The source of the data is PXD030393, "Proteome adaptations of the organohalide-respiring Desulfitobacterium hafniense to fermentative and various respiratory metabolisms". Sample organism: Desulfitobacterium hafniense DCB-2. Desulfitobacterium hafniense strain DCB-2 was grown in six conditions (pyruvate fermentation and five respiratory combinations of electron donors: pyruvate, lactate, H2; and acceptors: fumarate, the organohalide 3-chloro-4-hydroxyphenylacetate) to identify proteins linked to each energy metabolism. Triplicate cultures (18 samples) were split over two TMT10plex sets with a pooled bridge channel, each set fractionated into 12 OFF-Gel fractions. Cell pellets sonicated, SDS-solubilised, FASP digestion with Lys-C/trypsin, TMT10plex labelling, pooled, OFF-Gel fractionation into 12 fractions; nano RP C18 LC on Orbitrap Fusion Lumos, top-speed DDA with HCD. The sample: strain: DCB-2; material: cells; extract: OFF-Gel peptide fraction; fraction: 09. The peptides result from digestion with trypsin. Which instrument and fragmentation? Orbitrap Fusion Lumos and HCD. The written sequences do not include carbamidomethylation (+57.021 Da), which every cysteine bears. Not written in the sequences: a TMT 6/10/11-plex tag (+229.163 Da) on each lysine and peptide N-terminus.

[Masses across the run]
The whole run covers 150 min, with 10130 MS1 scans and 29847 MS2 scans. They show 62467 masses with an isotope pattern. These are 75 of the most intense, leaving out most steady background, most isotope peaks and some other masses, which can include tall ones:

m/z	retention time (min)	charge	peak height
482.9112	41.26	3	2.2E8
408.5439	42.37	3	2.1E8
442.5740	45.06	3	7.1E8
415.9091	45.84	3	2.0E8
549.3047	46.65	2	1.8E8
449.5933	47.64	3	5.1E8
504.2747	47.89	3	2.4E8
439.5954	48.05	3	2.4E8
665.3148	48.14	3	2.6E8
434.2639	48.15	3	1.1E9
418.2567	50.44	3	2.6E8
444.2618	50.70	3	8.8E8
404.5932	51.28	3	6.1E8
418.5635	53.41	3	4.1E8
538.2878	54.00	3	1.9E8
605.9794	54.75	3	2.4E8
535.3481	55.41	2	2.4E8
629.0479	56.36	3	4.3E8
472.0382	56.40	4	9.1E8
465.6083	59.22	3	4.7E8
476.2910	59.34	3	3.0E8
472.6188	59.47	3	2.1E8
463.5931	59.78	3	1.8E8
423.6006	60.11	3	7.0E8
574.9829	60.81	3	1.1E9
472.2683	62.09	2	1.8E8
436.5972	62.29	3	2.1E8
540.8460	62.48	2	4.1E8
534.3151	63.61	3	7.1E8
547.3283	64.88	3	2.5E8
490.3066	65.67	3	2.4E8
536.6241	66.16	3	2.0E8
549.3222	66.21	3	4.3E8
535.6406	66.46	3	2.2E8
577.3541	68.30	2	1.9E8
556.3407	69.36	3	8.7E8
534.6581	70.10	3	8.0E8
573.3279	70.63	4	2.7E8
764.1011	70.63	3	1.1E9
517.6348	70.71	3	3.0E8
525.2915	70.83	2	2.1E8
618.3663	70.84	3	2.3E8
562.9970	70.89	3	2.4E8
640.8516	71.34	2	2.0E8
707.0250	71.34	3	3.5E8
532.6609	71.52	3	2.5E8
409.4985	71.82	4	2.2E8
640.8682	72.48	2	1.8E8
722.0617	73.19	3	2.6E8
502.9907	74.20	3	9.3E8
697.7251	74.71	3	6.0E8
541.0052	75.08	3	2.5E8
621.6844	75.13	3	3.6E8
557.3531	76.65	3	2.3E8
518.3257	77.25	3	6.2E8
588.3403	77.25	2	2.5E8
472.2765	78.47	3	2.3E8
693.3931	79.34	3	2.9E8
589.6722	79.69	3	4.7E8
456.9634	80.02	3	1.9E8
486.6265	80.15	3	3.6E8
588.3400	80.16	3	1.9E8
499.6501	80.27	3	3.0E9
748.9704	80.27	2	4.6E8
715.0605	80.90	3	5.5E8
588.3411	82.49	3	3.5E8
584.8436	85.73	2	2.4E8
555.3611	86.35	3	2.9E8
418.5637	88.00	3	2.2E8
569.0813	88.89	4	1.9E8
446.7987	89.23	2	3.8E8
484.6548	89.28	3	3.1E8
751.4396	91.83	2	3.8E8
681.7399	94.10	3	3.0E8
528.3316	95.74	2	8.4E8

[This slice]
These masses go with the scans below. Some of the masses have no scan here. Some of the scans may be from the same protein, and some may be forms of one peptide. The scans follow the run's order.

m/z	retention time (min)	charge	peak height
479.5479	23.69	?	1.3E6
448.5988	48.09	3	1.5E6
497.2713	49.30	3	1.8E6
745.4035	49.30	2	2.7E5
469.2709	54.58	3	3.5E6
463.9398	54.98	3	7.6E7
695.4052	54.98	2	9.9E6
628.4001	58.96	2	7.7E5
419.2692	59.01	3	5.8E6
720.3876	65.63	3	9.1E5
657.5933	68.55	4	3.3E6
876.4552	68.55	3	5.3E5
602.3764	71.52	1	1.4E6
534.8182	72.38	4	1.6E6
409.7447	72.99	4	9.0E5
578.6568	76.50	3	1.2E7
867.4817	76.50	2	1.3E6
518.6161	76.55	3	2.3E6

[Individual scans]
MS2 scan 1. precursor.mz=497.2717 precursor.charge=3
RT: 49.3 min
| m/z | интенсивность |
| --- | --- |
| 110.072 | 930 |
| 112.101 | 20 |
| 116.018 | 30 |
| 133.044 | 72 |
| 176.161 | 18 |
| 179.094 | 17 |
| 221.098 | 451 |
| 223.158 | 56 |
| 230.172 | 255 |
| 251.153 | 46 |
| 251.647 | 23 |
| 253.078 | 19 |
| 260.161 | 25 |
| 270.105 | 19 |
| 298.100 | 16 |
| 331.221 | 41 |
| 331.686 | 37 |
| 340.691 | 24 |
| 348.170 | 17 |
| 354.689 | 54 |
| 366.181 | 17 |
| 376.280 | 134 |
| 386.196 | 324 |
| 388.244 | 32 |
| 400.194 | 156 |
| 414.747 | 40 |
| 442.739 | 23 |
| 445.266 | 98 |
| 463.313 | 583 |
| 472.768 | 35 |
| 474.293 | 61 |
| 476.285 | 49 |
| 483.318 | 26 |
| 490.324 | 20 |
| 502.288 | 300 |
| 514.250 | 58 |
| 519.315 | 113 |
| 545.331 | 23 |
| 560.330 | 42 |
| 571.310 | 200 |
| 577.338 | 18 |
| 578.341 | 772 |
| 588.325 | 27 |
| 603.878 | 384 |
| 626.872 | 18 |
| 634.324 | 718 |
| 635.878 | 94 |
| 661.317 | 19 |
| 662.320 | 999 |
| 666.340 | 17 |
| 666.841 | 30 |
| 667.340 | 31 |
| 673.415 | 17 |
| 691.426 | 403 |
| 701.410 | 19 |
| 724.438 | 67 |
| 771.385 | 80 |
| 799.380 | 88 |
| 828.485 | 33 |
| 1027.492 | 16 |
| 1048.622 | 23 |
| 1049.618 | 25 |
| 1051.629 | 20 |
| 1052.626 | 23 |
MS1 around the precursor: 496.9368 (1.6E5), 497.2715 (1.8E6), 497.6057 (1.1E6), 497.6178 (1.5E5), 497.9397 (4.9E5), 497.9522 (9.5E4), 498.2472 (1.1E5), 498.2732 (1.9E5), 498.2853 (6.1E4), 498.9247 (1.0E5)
Assigned peaks: y(1) = 376.280 | y(2) = 463.313 | y(3) = 578.341 | y(4) = 691.426 | y(5) = 828.485 | y(5)²⁺ = 414.747 | b(1) = 331.221 | b(2) = 388.244 | b(3) = 445.266 | b(4) = 502.288 | b(5) = 662.320 | b(6) = 799.380 | b(6)²⁺ = 400.194 | b(8) = 1027.492 | b(8)²⁺ = 514.250 | y(2)-H2O²⁺ = 223.158 | y(3)-H2O = 560.330 | y(4)-H2O = 673.415 | a(4) = 474.293 | a(5) = 634.324 | a(6) = 771.385 | internal HL = 251.153 | internal CH-CO = 270.105 | internal CH = 298.100 | internal HLD = 366.181 | H immonium = 110.072 | C(cam) immonium = 133.044 | intact tag = 230.172
Peptide call: TGGGCHLDSK
Assignment confidence: firm

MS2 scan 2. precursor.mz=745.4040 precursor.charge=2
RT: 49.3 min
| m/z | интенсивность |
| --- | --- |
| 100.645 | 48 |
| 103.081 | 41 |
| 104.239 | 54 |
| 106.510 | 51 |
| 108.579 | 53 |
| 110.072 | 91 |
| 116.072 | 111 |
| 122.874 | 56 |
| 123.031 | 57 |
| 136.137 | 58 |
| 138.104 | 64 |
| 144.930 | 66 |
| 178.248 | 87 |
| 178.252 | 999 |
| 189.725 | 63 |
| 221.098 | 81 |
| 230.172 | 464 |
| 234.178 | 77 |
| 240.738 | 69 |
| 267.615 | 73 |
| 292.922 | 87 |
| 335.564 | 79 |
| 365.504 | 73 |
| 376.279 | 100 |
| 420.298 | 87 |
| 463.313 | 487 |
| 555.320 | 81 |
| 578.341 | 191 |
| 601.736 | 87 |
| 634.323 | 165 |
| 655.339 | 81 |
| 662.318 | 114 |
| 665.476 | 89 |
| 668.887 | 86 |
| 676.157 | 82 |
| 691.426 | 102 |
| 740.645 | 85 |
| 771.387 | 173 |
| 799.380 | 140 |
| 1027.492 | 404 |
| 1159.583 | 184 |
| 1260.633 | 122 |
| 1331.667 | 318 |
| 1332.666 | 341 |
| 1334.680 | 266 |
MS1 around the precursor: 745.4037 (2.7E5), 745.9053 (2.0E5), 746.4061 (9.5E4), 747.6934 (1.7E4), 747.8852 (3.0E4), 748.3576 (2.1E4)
The same neutral mass as scan 1, at another charge and at about the same time. Recurring here: that scan's b(5), b(6), b(8), y(1), y(2), y(3) and y(4).
Assigned peaks: y(1) = 376.279 | y(2) = 463.313 | y(3) = 578.341 | y(4) = 691.426 | y(9) = 1159.583 | b(5) = 662.318 | b(6) = 799.380 | b(8) = 1027.492 | a(5) = 634.323 | a(6) = 771.387 | H immonium = 110.072 | intact tag = 230.172
Peptide call: TGGGCHLDSK
Assignment confidence: firm

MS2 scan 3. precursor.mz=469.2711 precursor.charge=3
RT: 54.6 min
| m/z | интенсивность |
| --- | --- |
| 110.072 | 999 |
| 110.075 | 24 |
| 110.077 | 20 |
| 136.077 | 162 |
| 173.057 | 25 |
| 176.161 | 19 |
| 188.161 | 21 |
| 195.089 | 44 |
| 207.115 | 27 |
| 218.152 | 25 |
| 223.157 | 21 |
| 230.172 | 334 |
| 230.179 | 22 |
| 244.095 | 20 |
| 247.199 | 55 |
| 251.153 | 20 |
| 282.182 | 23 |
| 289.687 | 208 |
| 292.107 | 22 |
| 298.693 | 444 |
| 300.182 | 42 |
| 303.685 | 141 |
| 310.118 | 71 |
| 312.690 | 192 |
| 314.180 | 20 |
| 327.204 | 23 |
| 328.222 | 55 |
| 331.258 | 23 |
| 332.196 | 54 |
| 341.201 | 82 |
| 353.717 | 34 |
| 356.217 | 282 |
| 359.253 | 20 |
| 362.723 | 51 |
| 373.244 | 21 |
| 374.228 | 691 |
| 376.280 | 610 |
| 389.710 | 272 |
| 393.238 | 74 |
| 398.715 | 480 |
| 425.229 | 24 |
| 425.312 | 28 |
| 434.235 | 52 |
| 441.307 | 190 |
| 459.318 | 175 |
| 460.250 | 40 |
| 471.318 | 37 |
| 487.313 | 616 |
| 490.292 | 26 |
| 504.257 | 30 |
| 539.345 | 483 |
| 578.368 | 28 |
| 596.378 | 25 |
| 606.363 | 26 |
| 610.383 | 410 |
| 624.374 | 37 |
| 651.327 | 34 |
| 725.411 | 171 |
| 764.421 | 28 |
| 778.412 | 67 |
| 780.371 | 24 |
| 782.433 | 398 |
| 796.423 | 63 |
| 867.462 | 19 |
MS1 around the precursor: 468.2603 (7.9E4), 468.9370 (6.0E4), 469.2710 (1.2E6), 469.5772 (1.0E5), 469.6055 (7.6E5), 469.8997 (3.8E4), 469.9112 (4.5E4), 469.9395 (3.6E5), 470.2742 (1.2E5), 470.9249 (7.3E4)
Assigned peaks: none
Peptide call: no confident match

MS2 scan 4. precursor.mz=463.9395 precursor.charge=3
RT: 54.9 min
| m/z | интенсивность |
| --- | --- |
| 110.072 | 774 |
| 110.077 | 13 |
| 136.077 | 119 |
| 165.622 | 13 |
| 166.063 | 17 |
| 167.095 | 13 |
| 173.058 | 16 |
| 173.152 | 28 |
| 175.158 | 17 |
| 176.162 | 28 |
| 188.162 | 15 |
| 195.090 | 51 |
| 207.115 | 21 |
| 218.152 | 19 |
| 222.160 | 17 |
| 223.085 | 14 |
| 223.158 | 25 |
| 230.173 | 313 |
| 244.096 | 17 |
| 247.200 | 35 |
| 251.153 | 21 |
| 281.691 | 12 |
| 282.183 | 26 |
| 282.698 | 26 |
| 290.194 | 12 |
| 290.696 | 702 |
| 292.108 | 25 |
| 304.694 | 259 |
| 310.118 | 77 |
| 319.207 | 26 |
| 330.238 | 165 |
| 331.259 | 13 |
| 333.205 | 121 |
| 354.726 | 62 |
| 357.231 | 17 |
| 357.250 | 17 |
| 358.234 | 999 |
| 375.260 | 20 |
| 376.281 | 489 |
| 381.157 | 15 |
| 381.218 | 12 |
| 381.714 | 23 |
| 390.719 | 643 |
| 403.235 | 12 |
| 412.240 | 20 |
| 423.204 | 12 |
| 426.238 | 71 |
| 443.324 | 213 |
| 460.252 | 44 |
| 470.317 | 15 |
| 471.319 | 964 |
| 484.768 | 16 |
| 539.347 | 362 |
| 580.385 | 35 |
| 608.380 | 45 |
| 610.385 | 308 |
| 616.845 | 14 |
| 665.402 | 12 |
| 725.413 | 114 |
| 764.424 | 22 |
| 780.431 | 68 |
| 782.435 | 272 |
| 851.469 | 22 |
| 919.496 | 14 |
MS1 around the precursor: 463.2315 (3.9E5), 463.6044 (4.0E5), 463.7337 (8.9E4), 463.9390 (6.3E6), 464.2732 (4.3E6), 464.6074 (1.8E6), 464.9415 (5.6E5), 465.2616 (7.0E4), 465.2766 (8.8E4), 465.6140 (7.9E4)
Assigned peaks: y(1) = 376.281 | y(2) = 539.347 | y(3) = 610.385 | y(4) = 725.413 | y(5) = 782.435 | y(6) = 919.496 | y(6)²⁺ = 460.252 | b(1) = 358.234 | b(2) = 471.319 | b(3) = 608.380 | b(3)²⁺ = 304.694 | b(4) = 665.402 | b(4)²⁺ = 333.205 | b(5) = 780.431 | b(5)²⁺ = 390.719 | b(6) = 851.469 | b(6)²⁺ = 426.238 | y(5)-H2O = 764.424 | b(5)-H2O²⁺ = 381.714 | a(1) = 330.238 | a(2) = 443.324 | a(3) = 580.385 | internal HG-CO = 167.095 | internal GD = 173.058 | internal HG = 195.090 | internal LH-CO = 223.158 | internal GDA = 244.096 | internal LH = 251.153 | internal HGD = 310.118 | internal HGDA = 381.157 | internal LHGD = 423.204 | H immonium = 110.072 | Y immonium = 136.077 | intact tag = 230.173
Peptide call: QLHGDAYK
Assignment confidence: firm

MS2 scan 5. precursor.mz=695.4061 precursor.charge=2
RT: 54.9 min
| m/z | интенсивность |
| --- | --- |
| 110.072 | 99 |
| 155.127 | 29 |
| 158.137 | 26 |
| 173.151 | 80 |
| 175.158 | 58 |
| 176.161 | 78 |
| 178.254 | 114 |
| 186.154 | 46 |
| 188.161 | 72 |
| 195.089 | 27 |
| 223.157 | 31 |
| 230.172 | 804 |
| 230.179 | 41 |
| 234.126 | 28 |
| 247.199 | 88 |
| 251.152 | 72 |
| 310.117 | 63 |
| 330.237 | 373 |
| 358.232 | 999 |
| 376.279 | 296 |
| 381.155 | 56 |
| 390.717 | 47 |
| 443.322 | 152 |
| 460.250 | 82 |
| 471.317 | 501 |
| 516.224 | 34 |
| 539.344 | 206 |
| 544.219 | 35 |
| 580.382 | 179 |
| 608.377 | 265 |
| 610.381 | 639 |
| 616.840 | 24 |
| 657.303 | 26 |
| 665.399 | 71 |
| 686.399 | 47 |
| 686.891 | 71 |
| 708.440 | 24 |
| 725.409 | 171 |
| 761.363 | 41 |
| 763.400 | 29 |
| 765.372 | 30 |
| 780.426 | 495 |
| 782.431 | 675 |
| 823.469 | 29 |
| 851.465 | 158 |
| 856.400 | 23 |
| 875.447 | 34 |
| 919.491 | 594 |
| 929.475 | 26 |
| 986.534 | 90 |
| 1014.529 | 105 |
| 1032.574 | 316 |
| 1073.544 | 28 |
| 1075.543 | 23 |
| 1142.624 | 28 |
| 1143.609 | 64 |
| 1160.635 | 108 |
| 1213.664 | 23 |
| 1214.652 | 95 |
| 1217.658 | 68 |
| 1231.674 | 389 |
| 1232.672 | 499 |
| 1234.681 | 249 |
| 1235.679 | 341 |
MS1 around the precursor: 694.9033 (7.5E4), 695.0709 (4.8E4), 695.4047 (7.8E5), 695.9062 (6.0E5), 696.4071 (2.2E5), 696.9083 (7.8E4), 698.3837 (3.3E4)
Same neutral mass as scan 4, in a different charge state and at about the same time. Recurring here: scan 4's b(6), y(1), y(2), y(3), y(4), y(5), y(6) and y(6)²⁺.
Assigned peaks: y(1) = 376.279 | y(2) = 539.344 | y(3) = 610.381 | y(4) = 725.409 | y(5) = 782.431 | y(6) = 919.491 | y(6)²⁺ = 460.250 | y(7) = 1032.574 | b(1) = 358.232 | b(2) = 471.317 | b(3) = 608.377 | b(4) = 665.399 | b(5) = 780.426 | b(5)²⁺ = 390.717 | b(6) = 851.465 | b(7) = 1014.529 | b(5)-NH3 = 763.400 | a(1) = 330.237 | a(2) = 443.322 | a(3) = 580.382 | a(6) = 823.469 | a(7) = 986.534 | prec-H2O²⁺ = 686.399 | prec-NH3²⁺ = 686.891 | internal HG = 195.089 | internal LH-CO = 223.157 | internal LH = 251.152 | internal HGD = 310.117 | internal HGDA = 381.155 | H immonium = 110.072 | intact tag = 230.172
Peptide call: QLHGDAYK
Assignment confidence: firm

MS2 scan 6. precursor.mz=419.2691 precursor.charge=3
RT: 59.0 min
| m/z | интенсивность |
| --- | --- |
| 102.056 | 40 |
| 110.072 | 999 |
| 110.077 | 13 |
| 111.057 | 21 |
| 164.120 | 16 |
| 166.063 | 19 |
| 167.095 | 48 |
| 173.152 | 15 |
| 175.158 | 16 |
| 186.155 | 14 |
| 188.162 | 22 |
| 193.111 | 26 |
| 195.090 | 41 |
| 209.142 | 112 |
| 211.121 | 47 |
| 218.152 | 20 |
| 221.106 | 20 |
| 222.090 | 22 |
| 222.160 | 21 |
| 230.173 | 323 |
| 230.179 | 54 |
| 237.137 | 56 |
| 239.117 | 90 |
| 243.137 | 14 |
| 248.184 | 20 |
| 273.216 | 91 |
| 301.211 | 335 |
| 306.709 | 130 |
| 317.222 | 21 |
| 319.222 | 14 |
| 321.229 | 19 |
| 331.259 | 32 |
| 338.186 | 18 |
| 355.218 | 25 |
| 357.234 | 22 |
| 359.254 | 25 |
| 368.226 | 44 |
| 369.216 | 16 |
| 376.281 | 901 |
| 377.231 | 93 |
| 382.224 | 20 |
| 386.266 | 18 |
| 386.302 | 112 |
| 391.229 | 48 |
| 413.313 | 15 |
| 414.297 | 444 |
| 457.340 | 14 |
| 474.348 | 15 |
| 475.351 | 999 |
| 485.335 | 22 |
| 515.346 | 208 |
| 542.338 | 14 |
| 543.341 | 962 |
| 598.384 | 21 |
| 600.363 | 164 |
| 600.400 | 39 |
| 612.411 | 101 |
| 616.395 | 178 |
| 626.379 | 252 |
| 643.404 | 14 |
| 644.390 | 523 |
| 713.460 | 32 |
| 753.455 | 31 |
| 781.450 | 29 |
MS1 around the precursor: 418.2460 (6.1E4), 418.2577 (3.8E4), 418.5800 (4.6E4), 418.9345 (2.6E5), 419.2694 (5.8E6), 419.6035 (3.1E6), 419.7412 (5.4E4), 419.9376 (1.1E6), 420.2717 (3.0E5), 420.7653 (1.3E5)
Assigned peaks: y(1) = 376.281 | y(2) = 475.351 | y(3) = 612.411 | y(3)²⁺ = 306.709 | y(4) = 713.460 | y(4)²⁺ = 357.234 | b(1) = 301.211 | b(2) = 414.297 | b(3) = 543.341 | b(4) = 644.390 | b(5) = 781.450 | b(5)²⁺ = 391.229 | y(1)-NH3 = 359.254 | y(2)-H2O = 457.340 | b(4)-H2O = 626.379 | b(5)-H2O²⁺ = 382.224 | a(1) = 273.216 | a(2) = 386.302 | a(3) = 515.346 | a(4) = 616.395 | a(5) = 753.455 | internal HV-CO = 209.142 | internal TH-CO = 211.121 | internal TH-H2O = 221.106 | internal HV = 237.137 | internal TH = 239.117 | internal LE = 243.137 | internal THV = 338.186 | E immonium = 102.056 | H immonium = 110.072 | intact tag = 230.173
Peptide call: ALETHVK
Assignment confidence: firm

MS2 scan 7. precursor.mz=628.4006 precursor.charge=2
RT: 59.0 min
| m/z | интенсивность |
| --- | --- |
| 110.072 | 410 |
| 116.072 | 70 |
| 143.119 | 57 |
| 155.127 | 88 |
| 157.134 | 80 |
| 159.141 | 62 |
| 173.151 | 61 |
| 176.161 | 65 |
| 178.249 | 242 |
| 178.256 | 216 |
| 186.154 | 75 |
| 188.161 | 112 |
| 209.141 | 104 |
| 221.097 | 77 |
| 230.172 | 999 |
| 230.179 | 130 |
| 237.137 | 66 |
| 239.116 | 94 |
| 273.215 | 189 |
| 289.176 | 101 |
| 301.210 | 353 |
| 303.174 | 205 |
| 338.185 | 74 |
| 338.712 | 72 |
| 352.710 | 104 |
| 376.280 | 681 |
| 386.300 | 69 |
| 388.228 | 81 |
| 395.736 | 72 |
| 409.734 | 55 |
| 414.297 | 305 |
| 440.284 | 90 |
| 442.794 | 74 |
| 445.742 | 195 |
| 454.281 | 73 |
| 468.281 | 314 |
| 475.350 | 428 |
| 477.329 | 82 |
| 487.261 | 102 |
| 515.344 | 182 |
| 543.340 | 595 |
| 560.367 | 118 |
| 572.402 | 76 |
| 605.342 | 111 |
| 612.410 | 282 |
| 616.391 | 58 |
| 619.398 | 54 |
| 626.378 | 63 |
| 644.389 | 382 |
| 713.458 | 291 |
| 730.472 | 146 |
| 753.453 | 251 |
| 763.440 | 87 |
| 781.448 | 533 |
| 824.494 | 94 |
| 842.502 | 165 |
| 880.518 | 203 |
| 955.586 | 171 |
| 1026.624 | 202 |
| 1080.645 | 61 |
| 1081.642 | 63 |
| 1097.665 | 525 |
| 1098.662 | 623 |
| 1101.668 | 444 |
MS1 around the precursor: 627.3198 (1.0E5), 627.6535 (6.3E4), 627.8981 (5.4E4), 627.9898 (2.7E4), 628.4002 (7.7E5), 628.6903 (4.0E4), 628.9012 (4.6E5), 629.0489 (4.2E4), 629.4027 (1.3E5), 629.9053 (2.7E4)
Same neutral mass as scan 6, at another charge and at about the same time. Recurring here: scan 6's b(2), b(3), b(4), b(5), y(1), y(2), y(3) and y(4).
Assigned peaks: y(1) = 376.280 | y(2) = 475.350 | y(3) = 612.410 | y(4) = 713.458 | y(5) = 842.502 | y(6) = 955.586 | b(1) = 301.210 | b(2) = 414.297 | b(3) = 543.340 | b(4) = 644.389 | b(5) = 781.448 | b(6) = 880.518 | y(5)-H2O = 824.494 | b(4)-H2O = 626.378 | b(5)-H2O = 763.440 | a(1) = 273.215 | a(2) = 386.300 | a(3) = 515.344 | a(4) = 616.391 | a(5) = 753.453 | prec-H2O²⁺ = 619.398 | internal HV-CO = 209.141 | internal HV = 237.137 | internal TH = 239.116 | internal THV = 338.185 | H immonium = 110.072 | intact tag = 230.172
Peptide call: ALETHVK
Assignment confidence: firm

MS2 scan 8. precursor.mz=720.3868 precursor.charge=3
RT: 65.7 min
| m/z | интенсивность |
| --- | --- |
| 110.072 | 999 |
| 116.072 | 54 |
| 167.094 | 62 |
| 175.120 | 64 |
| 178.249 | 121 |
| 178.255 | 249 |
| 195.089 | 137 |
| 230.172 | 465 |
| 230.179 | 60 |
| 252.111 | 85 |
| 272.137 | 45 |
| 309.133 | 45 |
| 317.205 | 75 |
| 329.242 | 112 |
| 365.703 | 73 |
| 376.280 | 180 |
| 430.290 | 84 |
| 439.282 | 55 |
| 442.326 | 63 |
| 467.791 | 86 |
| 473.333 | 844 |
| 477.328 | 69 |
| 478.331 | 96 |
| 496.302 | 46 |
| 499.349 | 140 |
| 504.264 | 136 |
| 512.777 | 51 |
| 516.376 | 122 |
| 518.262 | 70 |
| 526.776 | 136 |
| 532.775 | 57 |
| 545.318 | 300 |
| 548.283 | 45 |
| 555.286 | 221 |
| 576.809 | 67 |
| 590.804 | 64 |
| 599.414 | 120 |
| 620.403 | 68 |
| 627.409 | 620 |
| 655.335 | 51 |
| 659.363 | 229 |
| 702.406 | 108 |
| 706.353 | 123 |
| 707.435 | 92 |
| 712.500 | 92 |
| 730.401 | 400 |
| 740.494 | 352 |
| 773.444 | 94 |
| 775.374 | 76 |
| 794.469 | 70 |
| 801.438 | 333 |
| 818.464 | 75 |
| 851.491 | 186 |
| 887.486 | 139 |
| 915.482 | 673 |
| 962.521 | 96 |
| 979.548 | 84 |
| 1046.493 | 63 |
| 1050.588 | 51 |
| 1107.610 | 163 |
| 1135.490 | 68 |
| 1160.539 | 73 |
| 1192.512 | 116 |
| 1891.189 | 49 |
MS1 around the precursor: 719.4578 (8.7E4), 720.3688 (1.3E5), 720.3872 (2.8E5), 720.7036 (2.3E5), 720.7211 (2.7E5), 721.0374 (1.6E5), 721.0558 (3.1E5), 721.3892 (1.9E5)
Assigned peaks: y(1) = 376.280 | y(2) = 473.333 | y(3) = 620.403 | y(4) = 707.435 | y(5) = 794.469 | y(6) = 851.491 | y(7) = 979.548 | y(8) = 1050.588 | y(9) = 1107.610 | b(1) = 317.205 | b(2) = 430.290 | b(3) = 545.318 | b(4) = 659.363 | b(5) = 730.401 | b(6) = 801.438 | b(7) = 915.482 | b(8)²⁺ = 526.776 | b(9)²⁺ = 555.286 | b(10)²⁺ = 590.804 | y(7)-NH3 = 962.521 | b(8)-NH3²⁺ = 518.262 | a(5) = 702.406 | a(6) = 773.444 | a(7) = 887.486 | internal HG-CO = 167.094 | internal HG = 195.089 | internal NH = 252.111 | internal NHG = 309.133 | H immonium = 110.072 | intact tag = 230.172
Peptide call: SIDNAANHGAQGSSFPK
Assignment confidence: firm

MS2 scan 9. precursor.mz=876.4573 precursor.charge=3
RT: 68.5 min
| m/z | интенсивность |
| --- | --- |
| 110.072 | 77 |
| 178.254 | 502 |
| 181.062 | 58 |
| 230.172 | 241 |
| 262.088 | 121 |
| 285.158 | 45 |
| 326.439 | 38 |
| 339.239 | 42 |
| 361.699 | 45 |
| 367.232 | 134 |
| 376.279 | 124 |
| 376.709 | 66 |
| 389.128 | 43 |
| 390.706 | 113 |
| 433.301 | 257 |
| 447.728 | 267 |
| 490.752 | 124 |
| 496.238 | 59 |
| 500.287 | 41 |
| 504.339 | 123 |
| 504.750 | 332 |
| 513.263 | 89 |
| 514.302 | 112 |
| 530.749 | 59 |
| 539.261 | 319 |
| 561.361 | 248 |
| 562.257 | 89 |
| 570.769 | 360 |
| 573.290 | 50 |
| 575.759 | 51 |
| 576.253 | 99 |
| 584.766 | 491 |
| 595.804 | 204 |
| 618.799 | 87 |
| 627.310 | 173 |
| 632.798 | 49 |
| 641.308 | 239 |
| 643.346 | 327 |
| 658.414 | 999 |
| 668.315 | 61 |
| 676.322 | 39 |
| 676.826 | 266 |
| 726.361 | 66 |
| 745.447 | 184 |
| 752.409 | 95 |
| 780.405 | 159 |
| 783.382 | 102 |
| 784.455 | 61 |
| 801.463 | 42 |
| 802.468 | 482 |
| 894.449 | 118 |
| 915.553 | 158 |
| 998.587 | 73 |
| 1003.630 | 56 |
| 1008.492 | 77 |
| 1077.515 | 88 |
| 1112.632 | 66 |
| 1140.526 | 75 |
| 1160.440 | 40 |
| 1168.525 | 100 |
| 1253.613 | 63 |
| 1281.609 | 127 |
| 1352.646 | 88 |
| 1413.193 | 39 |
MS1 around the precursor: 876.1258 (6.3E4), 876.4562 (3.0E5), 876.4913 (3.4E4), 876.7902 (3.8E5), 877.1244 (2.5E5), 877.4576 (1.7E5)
Assigned peaks: y(1) = 376.279 | y(2) = 433.301 | y(3) = 504.339 | y(4) = 561.361 | y(5) = 658.414 | y(6) = 745.447 | y(7) = 802.468 | y(8) = 915.553 | b(1) = 367.232 | b(2) = 514.302 | b(3) = 643.346 | b(4) = 780.405 | b(4)²⁺ = 390.706 | b(5) = 894.449 | b(5)²⁺ = 447.728 | b(6) = 1008.492 | b(6)²⁺ = 504.750 | b(7) = 1168.525 | b(7)²⁺ = 584.766 | b(8) = 1281.609 | b(8)²⁺ = 641.308 | b(9) = 1352.646 | b(9)²⁺ = 676.826 | b(10)²⁺ = 726.361 | b(11)²⁺ = 783.382 | y(7)-H2O = 784.455 | y(9)-CH4SO = 998.587 | y(10)-CH4SO = 1112.632 | b(6)-NH3²⁺ = 496.238 | b(7)-H2O²⁺ = 575.759 | b(7)-NH3²⁺ = 576.253 | b(8)-NH3²⁺ = 632.798 | b(9)-NH3²⁺ = 668.315 | a(1) = 339.239 | a(4) = 752.409 | a(7) = 1140.526 | a(8) = 1253.613 | internal NM(ox) = 262.088 | internal AVN = 285.158 | internal NNC = 389.128 | H immonium = 110.072 | intact tag = 230.172
Peptide call: HFEHNNCLAVNM(ox)IGSPGAGK
Assignment confidence: firm

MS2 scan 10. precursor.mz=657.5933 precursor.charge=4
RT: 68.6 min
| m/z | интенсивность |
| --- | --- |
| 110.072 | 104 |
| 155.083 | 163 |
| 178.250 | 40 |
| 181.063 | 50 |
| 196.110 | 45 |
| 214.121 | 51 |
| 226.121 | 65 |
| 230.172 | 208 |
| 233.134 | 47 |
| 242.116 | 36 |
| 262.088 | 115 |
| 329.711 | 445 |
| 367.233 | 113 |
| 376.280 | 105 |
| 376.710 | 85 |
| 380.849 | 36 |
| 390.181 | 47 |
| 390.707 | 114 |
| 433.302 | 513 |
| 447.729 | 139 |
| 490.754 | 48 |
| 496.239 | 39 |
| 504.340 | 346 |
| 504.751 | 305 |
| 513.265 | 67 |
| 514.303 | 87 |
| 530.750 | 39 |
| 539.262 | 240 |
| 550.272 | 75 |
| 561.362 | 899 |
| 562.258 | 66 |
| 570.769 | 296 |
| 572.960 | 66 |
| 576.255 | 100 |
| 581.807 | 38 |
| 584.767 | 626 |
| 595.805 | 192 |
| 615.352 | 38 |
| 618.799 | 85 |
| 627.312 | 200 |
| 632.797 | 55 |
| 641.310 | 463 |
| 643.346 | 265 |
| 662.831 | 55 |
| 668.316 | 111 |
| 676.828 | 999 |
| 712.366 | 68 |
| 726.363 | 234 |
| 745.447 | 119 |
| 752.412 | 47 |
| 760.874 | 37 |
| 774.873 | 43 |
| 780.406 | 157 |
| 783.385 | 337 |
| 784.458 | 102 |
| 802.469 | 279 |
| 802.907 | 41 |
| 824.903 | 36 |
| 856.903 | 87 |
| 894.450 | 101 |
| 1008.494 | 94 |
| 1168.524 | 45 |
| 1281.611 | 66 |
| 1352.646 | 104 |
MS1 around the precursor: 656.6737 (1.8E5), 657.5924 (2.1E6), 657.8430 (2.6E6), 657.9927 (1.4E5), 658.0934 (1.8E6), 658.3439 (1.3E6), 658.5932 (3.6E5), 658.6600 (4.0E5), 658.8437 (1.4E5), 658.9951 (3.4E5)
The same neutral mass as scan 9, at another charge and at about the same time. The peaks in common include scan 9's b(10)²⁺, b(11)²⁺, y(1), y(2), y(3), y(4), y(6) and y(7).
Assigned peaks: y(1) = 376.280 | y(2) = 433.302 | y(3) = 504.340 | y(4) = 561.362 | y(5)²⁺ = 329.711 | y(6) = 745.447 | y(7) = 802.469 | b(1) = 367.233 | b(2) = 514.303 | b(3) = 643.346 | b(4) = 780.406 | b(4)²⁺ = 390.707 | b(5) = 894.450 | b(5)²⁺ = 447.729 | b(6) = 1008.494 | b(6)²⁺ = 504.751 | b(7) = 1168.524 | b(7)²⁺ = 584.767 | b(7)³⁺ = 390.181 | b(8) = 1281.611 | b(8)²⁺ = 641.310 | b(9) = 1352.646 | b(9)²⁺ = 676.828 | b(10)²⁺ = 726.363 | b(11)²⁺ = 783.385 | b(12)²⁺ = 856.903 | y(7)-H2O = 784.458 | b(6)-NH3²⁺ = 496.239 | b(7)-NH3²⁺ = 576.255 | b(8)-NH3²⁺ = 632.797 | b(9)-NH3²⁺ = 668.316 | b(11)-NH3²⁺ = 774.873 | a(3) = 615.352 | a(4) = 752.412 | internal PG = 155.083 | internal VN = 214.121 | internal PGA = 226.121 | internal GSP = 242.116 | internal NM(ox) = 262.088 | H immonium = 110.072 | intact tag = 230.172
Peptide call: HFEHNNCLAVNM(ox)IGSPGAGK
Assignment confidence: firm

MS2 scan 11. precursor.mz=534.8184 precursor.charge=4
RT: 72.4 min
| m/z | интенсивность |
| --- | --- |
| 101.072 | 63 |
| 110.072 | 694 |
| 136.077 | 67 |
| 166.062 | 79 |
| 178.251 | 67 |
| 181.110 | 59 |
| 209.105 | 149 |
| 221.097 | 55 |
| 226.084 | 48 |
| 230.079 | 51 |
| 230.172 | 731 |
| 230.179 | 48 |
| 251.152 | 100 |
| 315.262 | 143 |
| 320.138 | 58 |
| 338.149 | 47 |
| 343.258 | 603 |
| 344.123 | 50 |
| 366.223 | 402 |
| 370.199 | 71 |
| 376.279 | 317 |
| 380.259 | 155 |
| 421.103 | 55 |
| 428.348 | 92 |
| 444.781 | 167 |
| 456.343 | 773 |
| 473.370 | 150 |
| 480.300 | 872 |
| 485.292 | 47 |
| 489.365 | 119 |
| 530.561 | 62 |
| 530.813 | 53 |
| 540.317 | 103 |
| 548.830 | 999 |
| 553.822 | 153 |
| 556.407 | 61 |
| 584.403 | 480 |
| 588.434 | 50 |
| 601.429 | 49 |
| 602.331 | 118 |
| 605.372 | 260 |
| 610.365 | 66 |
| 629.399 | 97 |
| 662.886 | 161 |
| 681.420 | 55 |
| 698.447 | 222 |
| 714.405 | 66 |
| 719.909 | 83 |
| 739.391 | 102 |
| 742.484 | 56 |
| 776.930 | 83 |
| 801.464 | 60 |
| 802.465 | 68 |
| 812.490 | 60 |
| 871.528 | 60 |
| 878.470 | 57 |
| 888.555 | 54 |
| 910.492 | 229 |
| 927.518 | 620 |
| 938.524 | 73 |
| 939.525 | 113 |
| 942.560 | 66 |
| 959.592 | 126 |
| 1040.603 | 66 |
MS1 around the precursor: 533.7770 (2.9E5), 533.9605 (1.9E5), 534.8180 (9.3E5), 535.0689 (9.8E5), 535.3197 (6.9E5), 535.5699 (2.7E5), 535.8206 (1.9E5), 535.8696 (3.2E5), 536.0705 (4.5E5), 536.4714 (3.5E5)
Assigned peaks: y(1) = 376.279 | y(4)²⁺ = 380.259 | y(5) = 888.555 | y(5)²⁺ = 444.781 | y(6) = 959.592 | y(6)²⁺ = 480.300 | y(7)²⁺ = 548.830 | y(7)³⁺ = 366.223 | y(8)²⁺ = 605.372 | y(9)²⁺ = 662.886 | y(10)²⁺ = 719.909 | y(11)²⁺ = 776.930 | b(1) = 343.258 | b(2) = 456.343 | b(3) = 584.403 | b(4) = 698.447 | b(5) = 812.490 | b(6) = 927.518 | b(7) = 1040.603 | y(3)-NH3 = 629.399 | y(4)-NH3 = 742.484 | y(5)-NH3 = 871.528 | y(6)-NH3 = 942.560 | y(7)-NH3²⁺ = 540.317 | b(4)-NH3 = 681.420 | b(6)-NH3 = 910.492 | a(1) = 315.262 | a(2) = 428.348 | a(3) = 556.407 | prec-NH3⁴⁺ = 530.561 | internal HA-CO = 181.110 | internal HA = 209.105 | internal ND = 230.079 | internal IH = 251.152 | internal HAE-H2O = 320.138 | internal HAE = 338.149 | internal NND = 344.123 | Q immonium = 101.072 | H immonium = 110.072 | intact tag = 230.172 | prec-NH3⁴⁺ M+1 = 530.813
Peptide call: LLQNNDIHAEINRK
Assignment confidence: firm

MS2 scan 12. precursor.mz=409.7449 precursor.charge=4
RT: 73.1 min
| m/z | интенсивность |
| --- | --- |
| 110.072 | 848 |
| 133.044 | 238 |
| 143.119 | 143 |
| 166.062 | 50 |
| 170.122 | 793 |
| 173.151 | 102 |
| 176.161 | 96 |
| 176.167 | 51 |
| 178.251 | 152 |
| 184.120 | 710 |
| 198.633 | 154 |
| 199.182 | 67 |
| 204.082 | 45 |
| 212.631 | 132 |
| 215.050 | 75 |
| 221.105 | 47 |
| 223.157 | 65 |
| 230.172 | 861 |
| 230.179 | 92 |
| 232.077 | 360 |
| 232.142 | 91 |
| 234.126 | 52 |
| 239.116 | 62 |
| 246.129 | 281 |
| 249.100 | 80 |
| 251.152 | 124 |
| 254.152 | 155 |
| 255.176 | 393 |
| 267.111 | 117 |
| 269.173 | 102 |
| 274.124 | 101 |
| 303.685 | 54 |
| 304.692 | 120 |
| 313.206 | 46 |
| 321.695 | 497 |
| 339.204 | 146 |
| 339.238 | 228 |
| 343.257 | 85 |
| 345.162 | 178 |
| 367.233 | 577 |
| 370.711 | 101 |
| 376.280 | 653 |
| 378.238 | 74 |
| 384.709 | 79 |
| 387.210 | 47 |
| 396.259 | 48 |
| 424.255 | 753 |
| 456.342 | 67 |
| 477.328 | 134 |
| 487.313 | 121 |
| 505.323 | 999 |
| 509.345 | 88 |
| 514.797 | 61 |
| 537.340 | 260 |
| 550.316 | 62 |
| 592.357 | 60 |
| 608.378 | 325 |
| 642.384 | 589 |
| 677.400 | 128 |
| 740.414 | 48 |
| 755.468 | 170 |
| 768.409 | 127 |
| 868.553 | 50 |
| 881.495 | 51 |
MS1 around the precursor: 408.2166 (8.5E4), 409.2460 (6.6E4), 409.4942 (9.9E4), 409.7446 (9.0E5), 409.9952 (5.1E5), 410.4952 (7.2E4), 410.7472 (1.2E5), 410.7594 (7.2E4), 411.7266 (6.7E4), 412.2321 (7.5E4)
Assigned peaks: y(1) = 376.280 | y(2) = 505.323 | y(3) = 642.384 | y(3)²⁺ = 321.695 | y(4) = 755.468 | y(4)²⁺ = 378.238 | y(5) = 868.553 | y(6)²⁺ = 514.797 | y(7)²⁺ = 550.316 | b(1) = 367.233 | b(1)²⁺ = 184.120 | b(2) = 424.255 | b(2)²⁺ = 212.631 | b(3) = 537.340 | b(3)²⁺ = 269.173 | b(4) = 608.378 | b(4)²⁺ = 304.692 | b(5) = 768.409 | b(5)²⁺ = 384.709 | b(6) = 881.495 | y(2)-H2O = 487.313 | a(1) = 339.238 | a(2) = 396.259 | a(3) = 509.345 | a(5) = 740.414 | internal AC-CO = 204.082 | internal LH-CO = 223.157 | internal AC = 232.077 | internal HE-CO = 239.116 | internal CL-CO = 246.129 | internal HE-H2O = 249.100 | internal LH = 251.152 | internal HE = 267.111 | internal CL = 274.124 | internal LAC = 345.162 | internal CLL = 387.210 | H immonium = 110.072 | C(cam) immonium = 133.044 | intact tag = 230.172
Peptide call: HGLACLLHEK
Assignment confidence: firm

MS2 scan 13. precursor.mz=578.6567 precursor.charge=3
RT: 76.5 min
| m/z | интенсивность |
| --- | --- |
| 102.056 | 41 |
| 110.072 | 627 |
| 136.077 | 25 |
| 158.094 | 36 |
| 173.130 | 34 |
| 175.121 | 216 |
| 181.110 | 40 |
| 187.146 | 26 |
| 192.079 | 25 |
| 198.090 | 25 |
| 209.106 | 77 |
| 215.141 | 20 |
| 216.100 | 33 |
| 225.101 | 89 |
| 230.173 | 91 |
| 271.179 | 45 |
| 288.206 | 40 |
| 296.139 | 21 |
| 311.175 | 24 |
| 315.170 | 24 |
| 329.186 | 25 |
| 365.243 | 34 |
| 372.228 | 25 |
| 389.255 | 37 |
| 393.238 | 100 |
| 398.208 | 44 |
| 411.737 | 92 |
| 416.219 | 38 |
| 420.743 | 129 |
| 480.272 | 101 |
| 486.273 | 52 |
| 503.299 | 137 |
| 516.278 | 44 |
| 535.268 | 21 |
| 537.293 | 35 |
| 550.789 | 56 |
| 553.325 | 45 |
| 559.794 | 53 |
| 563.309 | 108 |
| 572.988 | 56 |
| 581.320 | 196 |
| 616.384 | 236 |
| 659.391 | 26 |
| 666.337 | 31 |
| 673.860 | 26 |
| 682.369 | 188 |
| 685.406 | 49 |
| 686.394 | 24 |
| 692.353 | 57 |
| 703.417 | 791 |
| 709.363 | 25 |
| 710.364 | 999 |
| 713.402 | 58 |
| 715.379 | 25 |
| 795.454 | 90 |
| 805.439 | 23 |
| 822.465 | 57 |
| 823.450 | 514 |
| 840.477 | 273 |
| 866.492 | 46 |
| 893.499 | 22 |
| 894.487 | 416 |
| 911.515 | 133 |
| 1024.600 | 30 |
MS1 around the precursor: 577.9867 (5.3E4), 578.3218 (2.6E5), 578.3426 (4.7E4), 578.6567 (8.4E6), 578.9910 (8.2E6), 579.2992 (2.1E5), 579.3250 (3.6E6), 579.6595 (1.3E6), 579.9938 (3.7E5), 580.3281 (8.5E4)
Assigned peaks: y(1) = 175.121 | y(2) = 288.206 | y(3) = 389.255 | y(4) = 503.299 | y(5) = 616.384 | y(6) = 703.417 | y(7) = 840.477 | y(7)²⁺ = 420.743 | y(8) = 911.515 | y(9) = 1024.600 | b(1) = 393.238 | b(2) = 480.272 | b(3) = 581.320 | b(4) = 710.364 | b(5) = 823.450 | b(6) = 894.487 | b(7)²⁺ = 516.278 | b(8)²⁺ = 559.794 | y(1)-NH3 = 158.094 | y(2)-NH3 = 271.179 | y(3)-NH3 = 372.228 | y(4)-NH3 = 486.273 | y(6)-H2O = 685.406 | y(6)-NH3 = 686.394 | y(7)-H2O = 822.465 | y(7)-H2O²⁺ = 411.737 | y(8)-H2O = 893.499 | b(3)-H2O = 563.309 | b(4)-H2O = 692.353 | b(5)-H2O = 805.439 | b(8)-H2O²⁺ = 550.789 | a(1) = 365.243 | a(3) = 553.325 | a(4) = 682.369 | a(5) = 795.454 | a(6) = 866.492 | internal AH-CO = 181.110 | internal TI-CO = 187.146 | internal NT-H2O = 198.090 | internal AH = 209.106 | internal TI = 215.141 | internal NT = 216.100 | internal HS = 225.101 | internal AHS = 296.139 | internal INT-H2O = 311.175 | internal SIN = 315.170 | internal INT = 329.186 | internal SINT = 416.219 | E immonium = 102.056 | H immonium = 110.072 | Y immonium = 136.077 | intact tag = 230.173
Peptide call: YSTELAHSINTIR
Assignment confidence: firm

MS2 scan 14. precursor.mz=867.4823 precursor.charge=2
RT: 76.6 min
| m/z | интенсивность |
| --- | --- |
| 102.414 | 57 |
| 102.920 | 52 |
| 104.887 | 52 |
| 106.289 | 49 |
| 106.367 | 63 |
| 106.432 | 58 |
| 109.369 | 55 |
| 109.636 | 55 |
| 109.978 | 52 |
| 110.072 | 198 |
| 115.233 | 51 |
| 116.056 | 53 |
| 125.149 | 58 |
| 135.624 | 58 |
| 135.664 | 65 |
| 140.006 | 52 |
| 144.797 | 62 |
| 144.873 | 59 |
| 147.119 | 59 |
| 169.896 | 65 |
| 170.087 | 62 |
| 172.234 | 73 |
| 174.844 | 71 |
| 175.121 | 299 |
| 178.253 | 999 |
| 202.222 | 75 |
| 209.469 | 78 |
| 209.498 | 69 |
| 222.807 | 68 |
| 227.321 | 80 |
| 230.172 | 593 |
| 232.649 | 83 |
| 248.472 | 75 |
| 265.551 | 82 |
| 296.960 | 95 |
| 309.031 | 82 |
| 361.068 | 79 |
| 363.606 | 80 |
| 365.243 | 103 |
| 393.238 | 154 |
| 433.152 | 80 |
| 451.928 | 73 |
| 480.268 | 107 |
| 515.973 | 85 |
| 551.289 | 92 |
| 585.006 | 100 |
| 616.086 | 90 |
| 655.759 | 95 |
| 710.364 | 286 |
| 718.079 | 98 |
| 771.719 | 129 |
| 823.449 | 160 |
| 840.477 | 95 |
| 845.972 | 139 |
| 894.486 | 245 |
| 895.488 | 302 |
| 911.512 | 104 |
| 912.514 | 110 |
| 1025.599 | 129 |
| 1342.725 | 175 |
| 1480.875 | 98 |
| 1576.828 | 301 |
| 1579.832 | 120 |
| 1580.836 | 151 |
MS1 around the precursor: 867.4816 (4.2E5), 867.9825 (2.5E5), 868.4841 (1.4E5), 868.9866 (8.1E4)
The same neutral mass as scan 13, at another charge and at about the same time. Recurring here: that scan's b(1), b(2), b(4), b(5), b(6), y(1), y(7) and y(8).
Assigned peaks: y(1) = 175.121 | y(7) = 840.477 | y(8) = 911.512 | b(1) = 393.238 | b(2) = 480.268 | b(4) = 710.364 | b(5) = 823.449 | b(6) = 894.486 | a(1) = 365.243 | H immonium = 110.072 | intact tag = 230.172 | y(8) M+1 = 912.514
Peptide call: YSTELAHSINTIR
Assignment confidence: firm

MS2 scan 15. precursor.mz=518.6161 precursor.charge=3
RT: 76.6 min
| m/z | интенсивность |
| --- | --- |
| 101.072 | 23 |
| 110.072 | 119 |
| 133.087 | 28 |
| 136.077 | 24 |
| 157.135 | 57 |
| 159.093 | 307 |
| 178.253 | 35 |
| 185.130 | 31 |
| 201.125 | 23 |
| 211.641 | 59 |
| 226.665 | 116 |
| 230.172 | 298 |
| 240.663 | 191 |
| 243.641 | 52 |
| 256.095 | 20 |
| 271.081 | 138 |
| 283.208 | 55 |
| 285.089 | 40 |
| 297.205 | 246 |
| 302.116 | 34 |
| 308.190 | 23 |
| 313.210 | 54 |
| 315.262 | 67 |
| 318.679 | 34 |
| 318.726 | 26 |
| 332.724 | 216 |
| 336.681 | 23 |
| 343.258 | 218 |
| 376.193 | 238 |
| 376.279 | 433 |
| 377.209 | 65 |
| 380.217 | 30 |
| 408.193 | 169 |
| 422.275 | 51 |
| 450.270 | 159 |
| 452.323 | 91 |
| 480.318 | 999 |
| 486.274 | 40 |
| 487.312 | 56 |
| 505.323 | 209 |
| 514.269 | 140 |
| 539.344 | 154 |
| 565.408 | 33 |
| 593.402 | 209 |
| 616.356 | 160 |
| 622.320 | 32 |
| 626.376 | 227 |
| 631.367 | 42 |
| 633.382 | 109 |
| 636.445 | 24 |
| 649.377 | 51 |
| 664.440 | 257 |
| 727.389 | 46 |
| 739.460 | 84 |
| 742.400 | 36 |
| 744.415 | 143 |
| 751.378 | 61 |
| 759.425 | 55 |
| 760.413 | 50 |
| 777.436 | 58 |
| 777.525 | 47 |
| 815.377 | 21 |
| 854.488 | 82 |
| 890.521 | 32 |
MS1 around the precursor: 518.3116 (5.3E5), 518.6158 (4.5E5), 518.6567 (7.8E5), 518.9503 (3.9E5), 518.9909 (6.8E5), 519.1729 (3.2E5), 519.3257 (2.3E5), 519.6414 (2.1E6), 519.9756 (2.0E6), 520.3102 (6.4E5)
Assigned peaks: y(1) = 376.279 | y(2) = 539.344 | y(3) = 626.376 | y(4) = 739.460 | y(5) = 854.488 | b(1) = 377.209 | b(2) = 514.269 | b(4) = 815.377 | b(4)²⁺ = 408.193 | b(2)-CH4SO = 450.270 | b(4)-CH4SO = 751.378 | a(2) = 486.274 | H immonium = 110.072 | Y immonium = 136.077 | W immonium = 159.093 | intact tag = 230.172
Peptide call: M(ox)HWDLSYK
Assignment confidence: firm

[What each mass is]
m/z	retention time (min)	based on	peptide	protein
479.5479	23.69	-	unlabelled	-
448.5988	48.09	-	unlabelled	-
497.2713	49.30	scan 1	TGGGCHLDSK	Hydrogenase accessory protein HypB (B8G0K0)
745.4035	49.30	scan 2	TGGGCHLDSK	Hydrogenase accessory protein HypB (B8G0K0)
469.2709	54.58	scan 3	unlabelled	-
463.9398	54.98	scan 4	QLHGDAYK	Glutamine synthetase catalytic region (B8G265)
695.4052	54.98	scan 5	QLHGDAYK	Glutamine synthetase catalytic region (B8G265)
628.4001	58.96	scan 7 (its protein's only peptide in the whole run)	ALETHVK	Hydrogenase large subunit domain protein (B8FYG9) (rests on one peptide)
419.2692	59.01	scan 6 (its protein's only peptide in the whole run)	ALETHVK	Hydrogenase large subunit domain protein (B8FYG9) (rests on one peptide)
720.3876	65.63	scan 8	SIDNAANHGAQGSSFPK	PAS modulated sigma54 specific transcriptional regulator, Fis family (B8FPV9)
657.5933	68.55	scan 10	HFEHNNCLAVNM(ox)IGSPGAGK	Hydrogenase accessory protein HypB (B8G0K0)
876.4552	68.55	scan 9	HFEHNNCLAVNM(ox)IGSPGAGK	Hydrogenase accessory protein HypB (B8G0K0)
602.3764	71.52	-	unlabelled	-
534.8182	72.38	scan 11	LLQNNDIHAEINRK	Hydrogenase accessory protein HypB (B8G0K0)
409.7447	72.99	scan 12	HGLACLLHEK	Glutamine synthetase catalytic region (B8G265)
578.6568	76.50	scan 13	YSTELAHSINTIR	Glutamine synthetase catalytic region (B8G265)
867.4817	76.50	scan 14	YSTELAHSINTIR	Glutamine synthetase catalytic region (B8G265)
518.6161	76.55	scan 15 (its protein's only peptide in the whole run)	M(ox)HWDLSYK	Beta-lactamase domain protein (B8FZL7) (rests on one peptide)

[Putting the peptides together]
- Scans 1, 2, 9, 10 and 11: 3 peptides of Hydrogenase accessory protein HypB (Dhaf_4943, B8G0K0). These scans cover residues 13-46 and 91-100 of its 225 residues.
- Scans 4, 5, 12, 13 and 14: 3 peptides of Glutamine synthetase catalytic region (Dhaf_1327, B8G265). These scans cover residues 300-309, 593-605 and 646-653 of its 697 residues.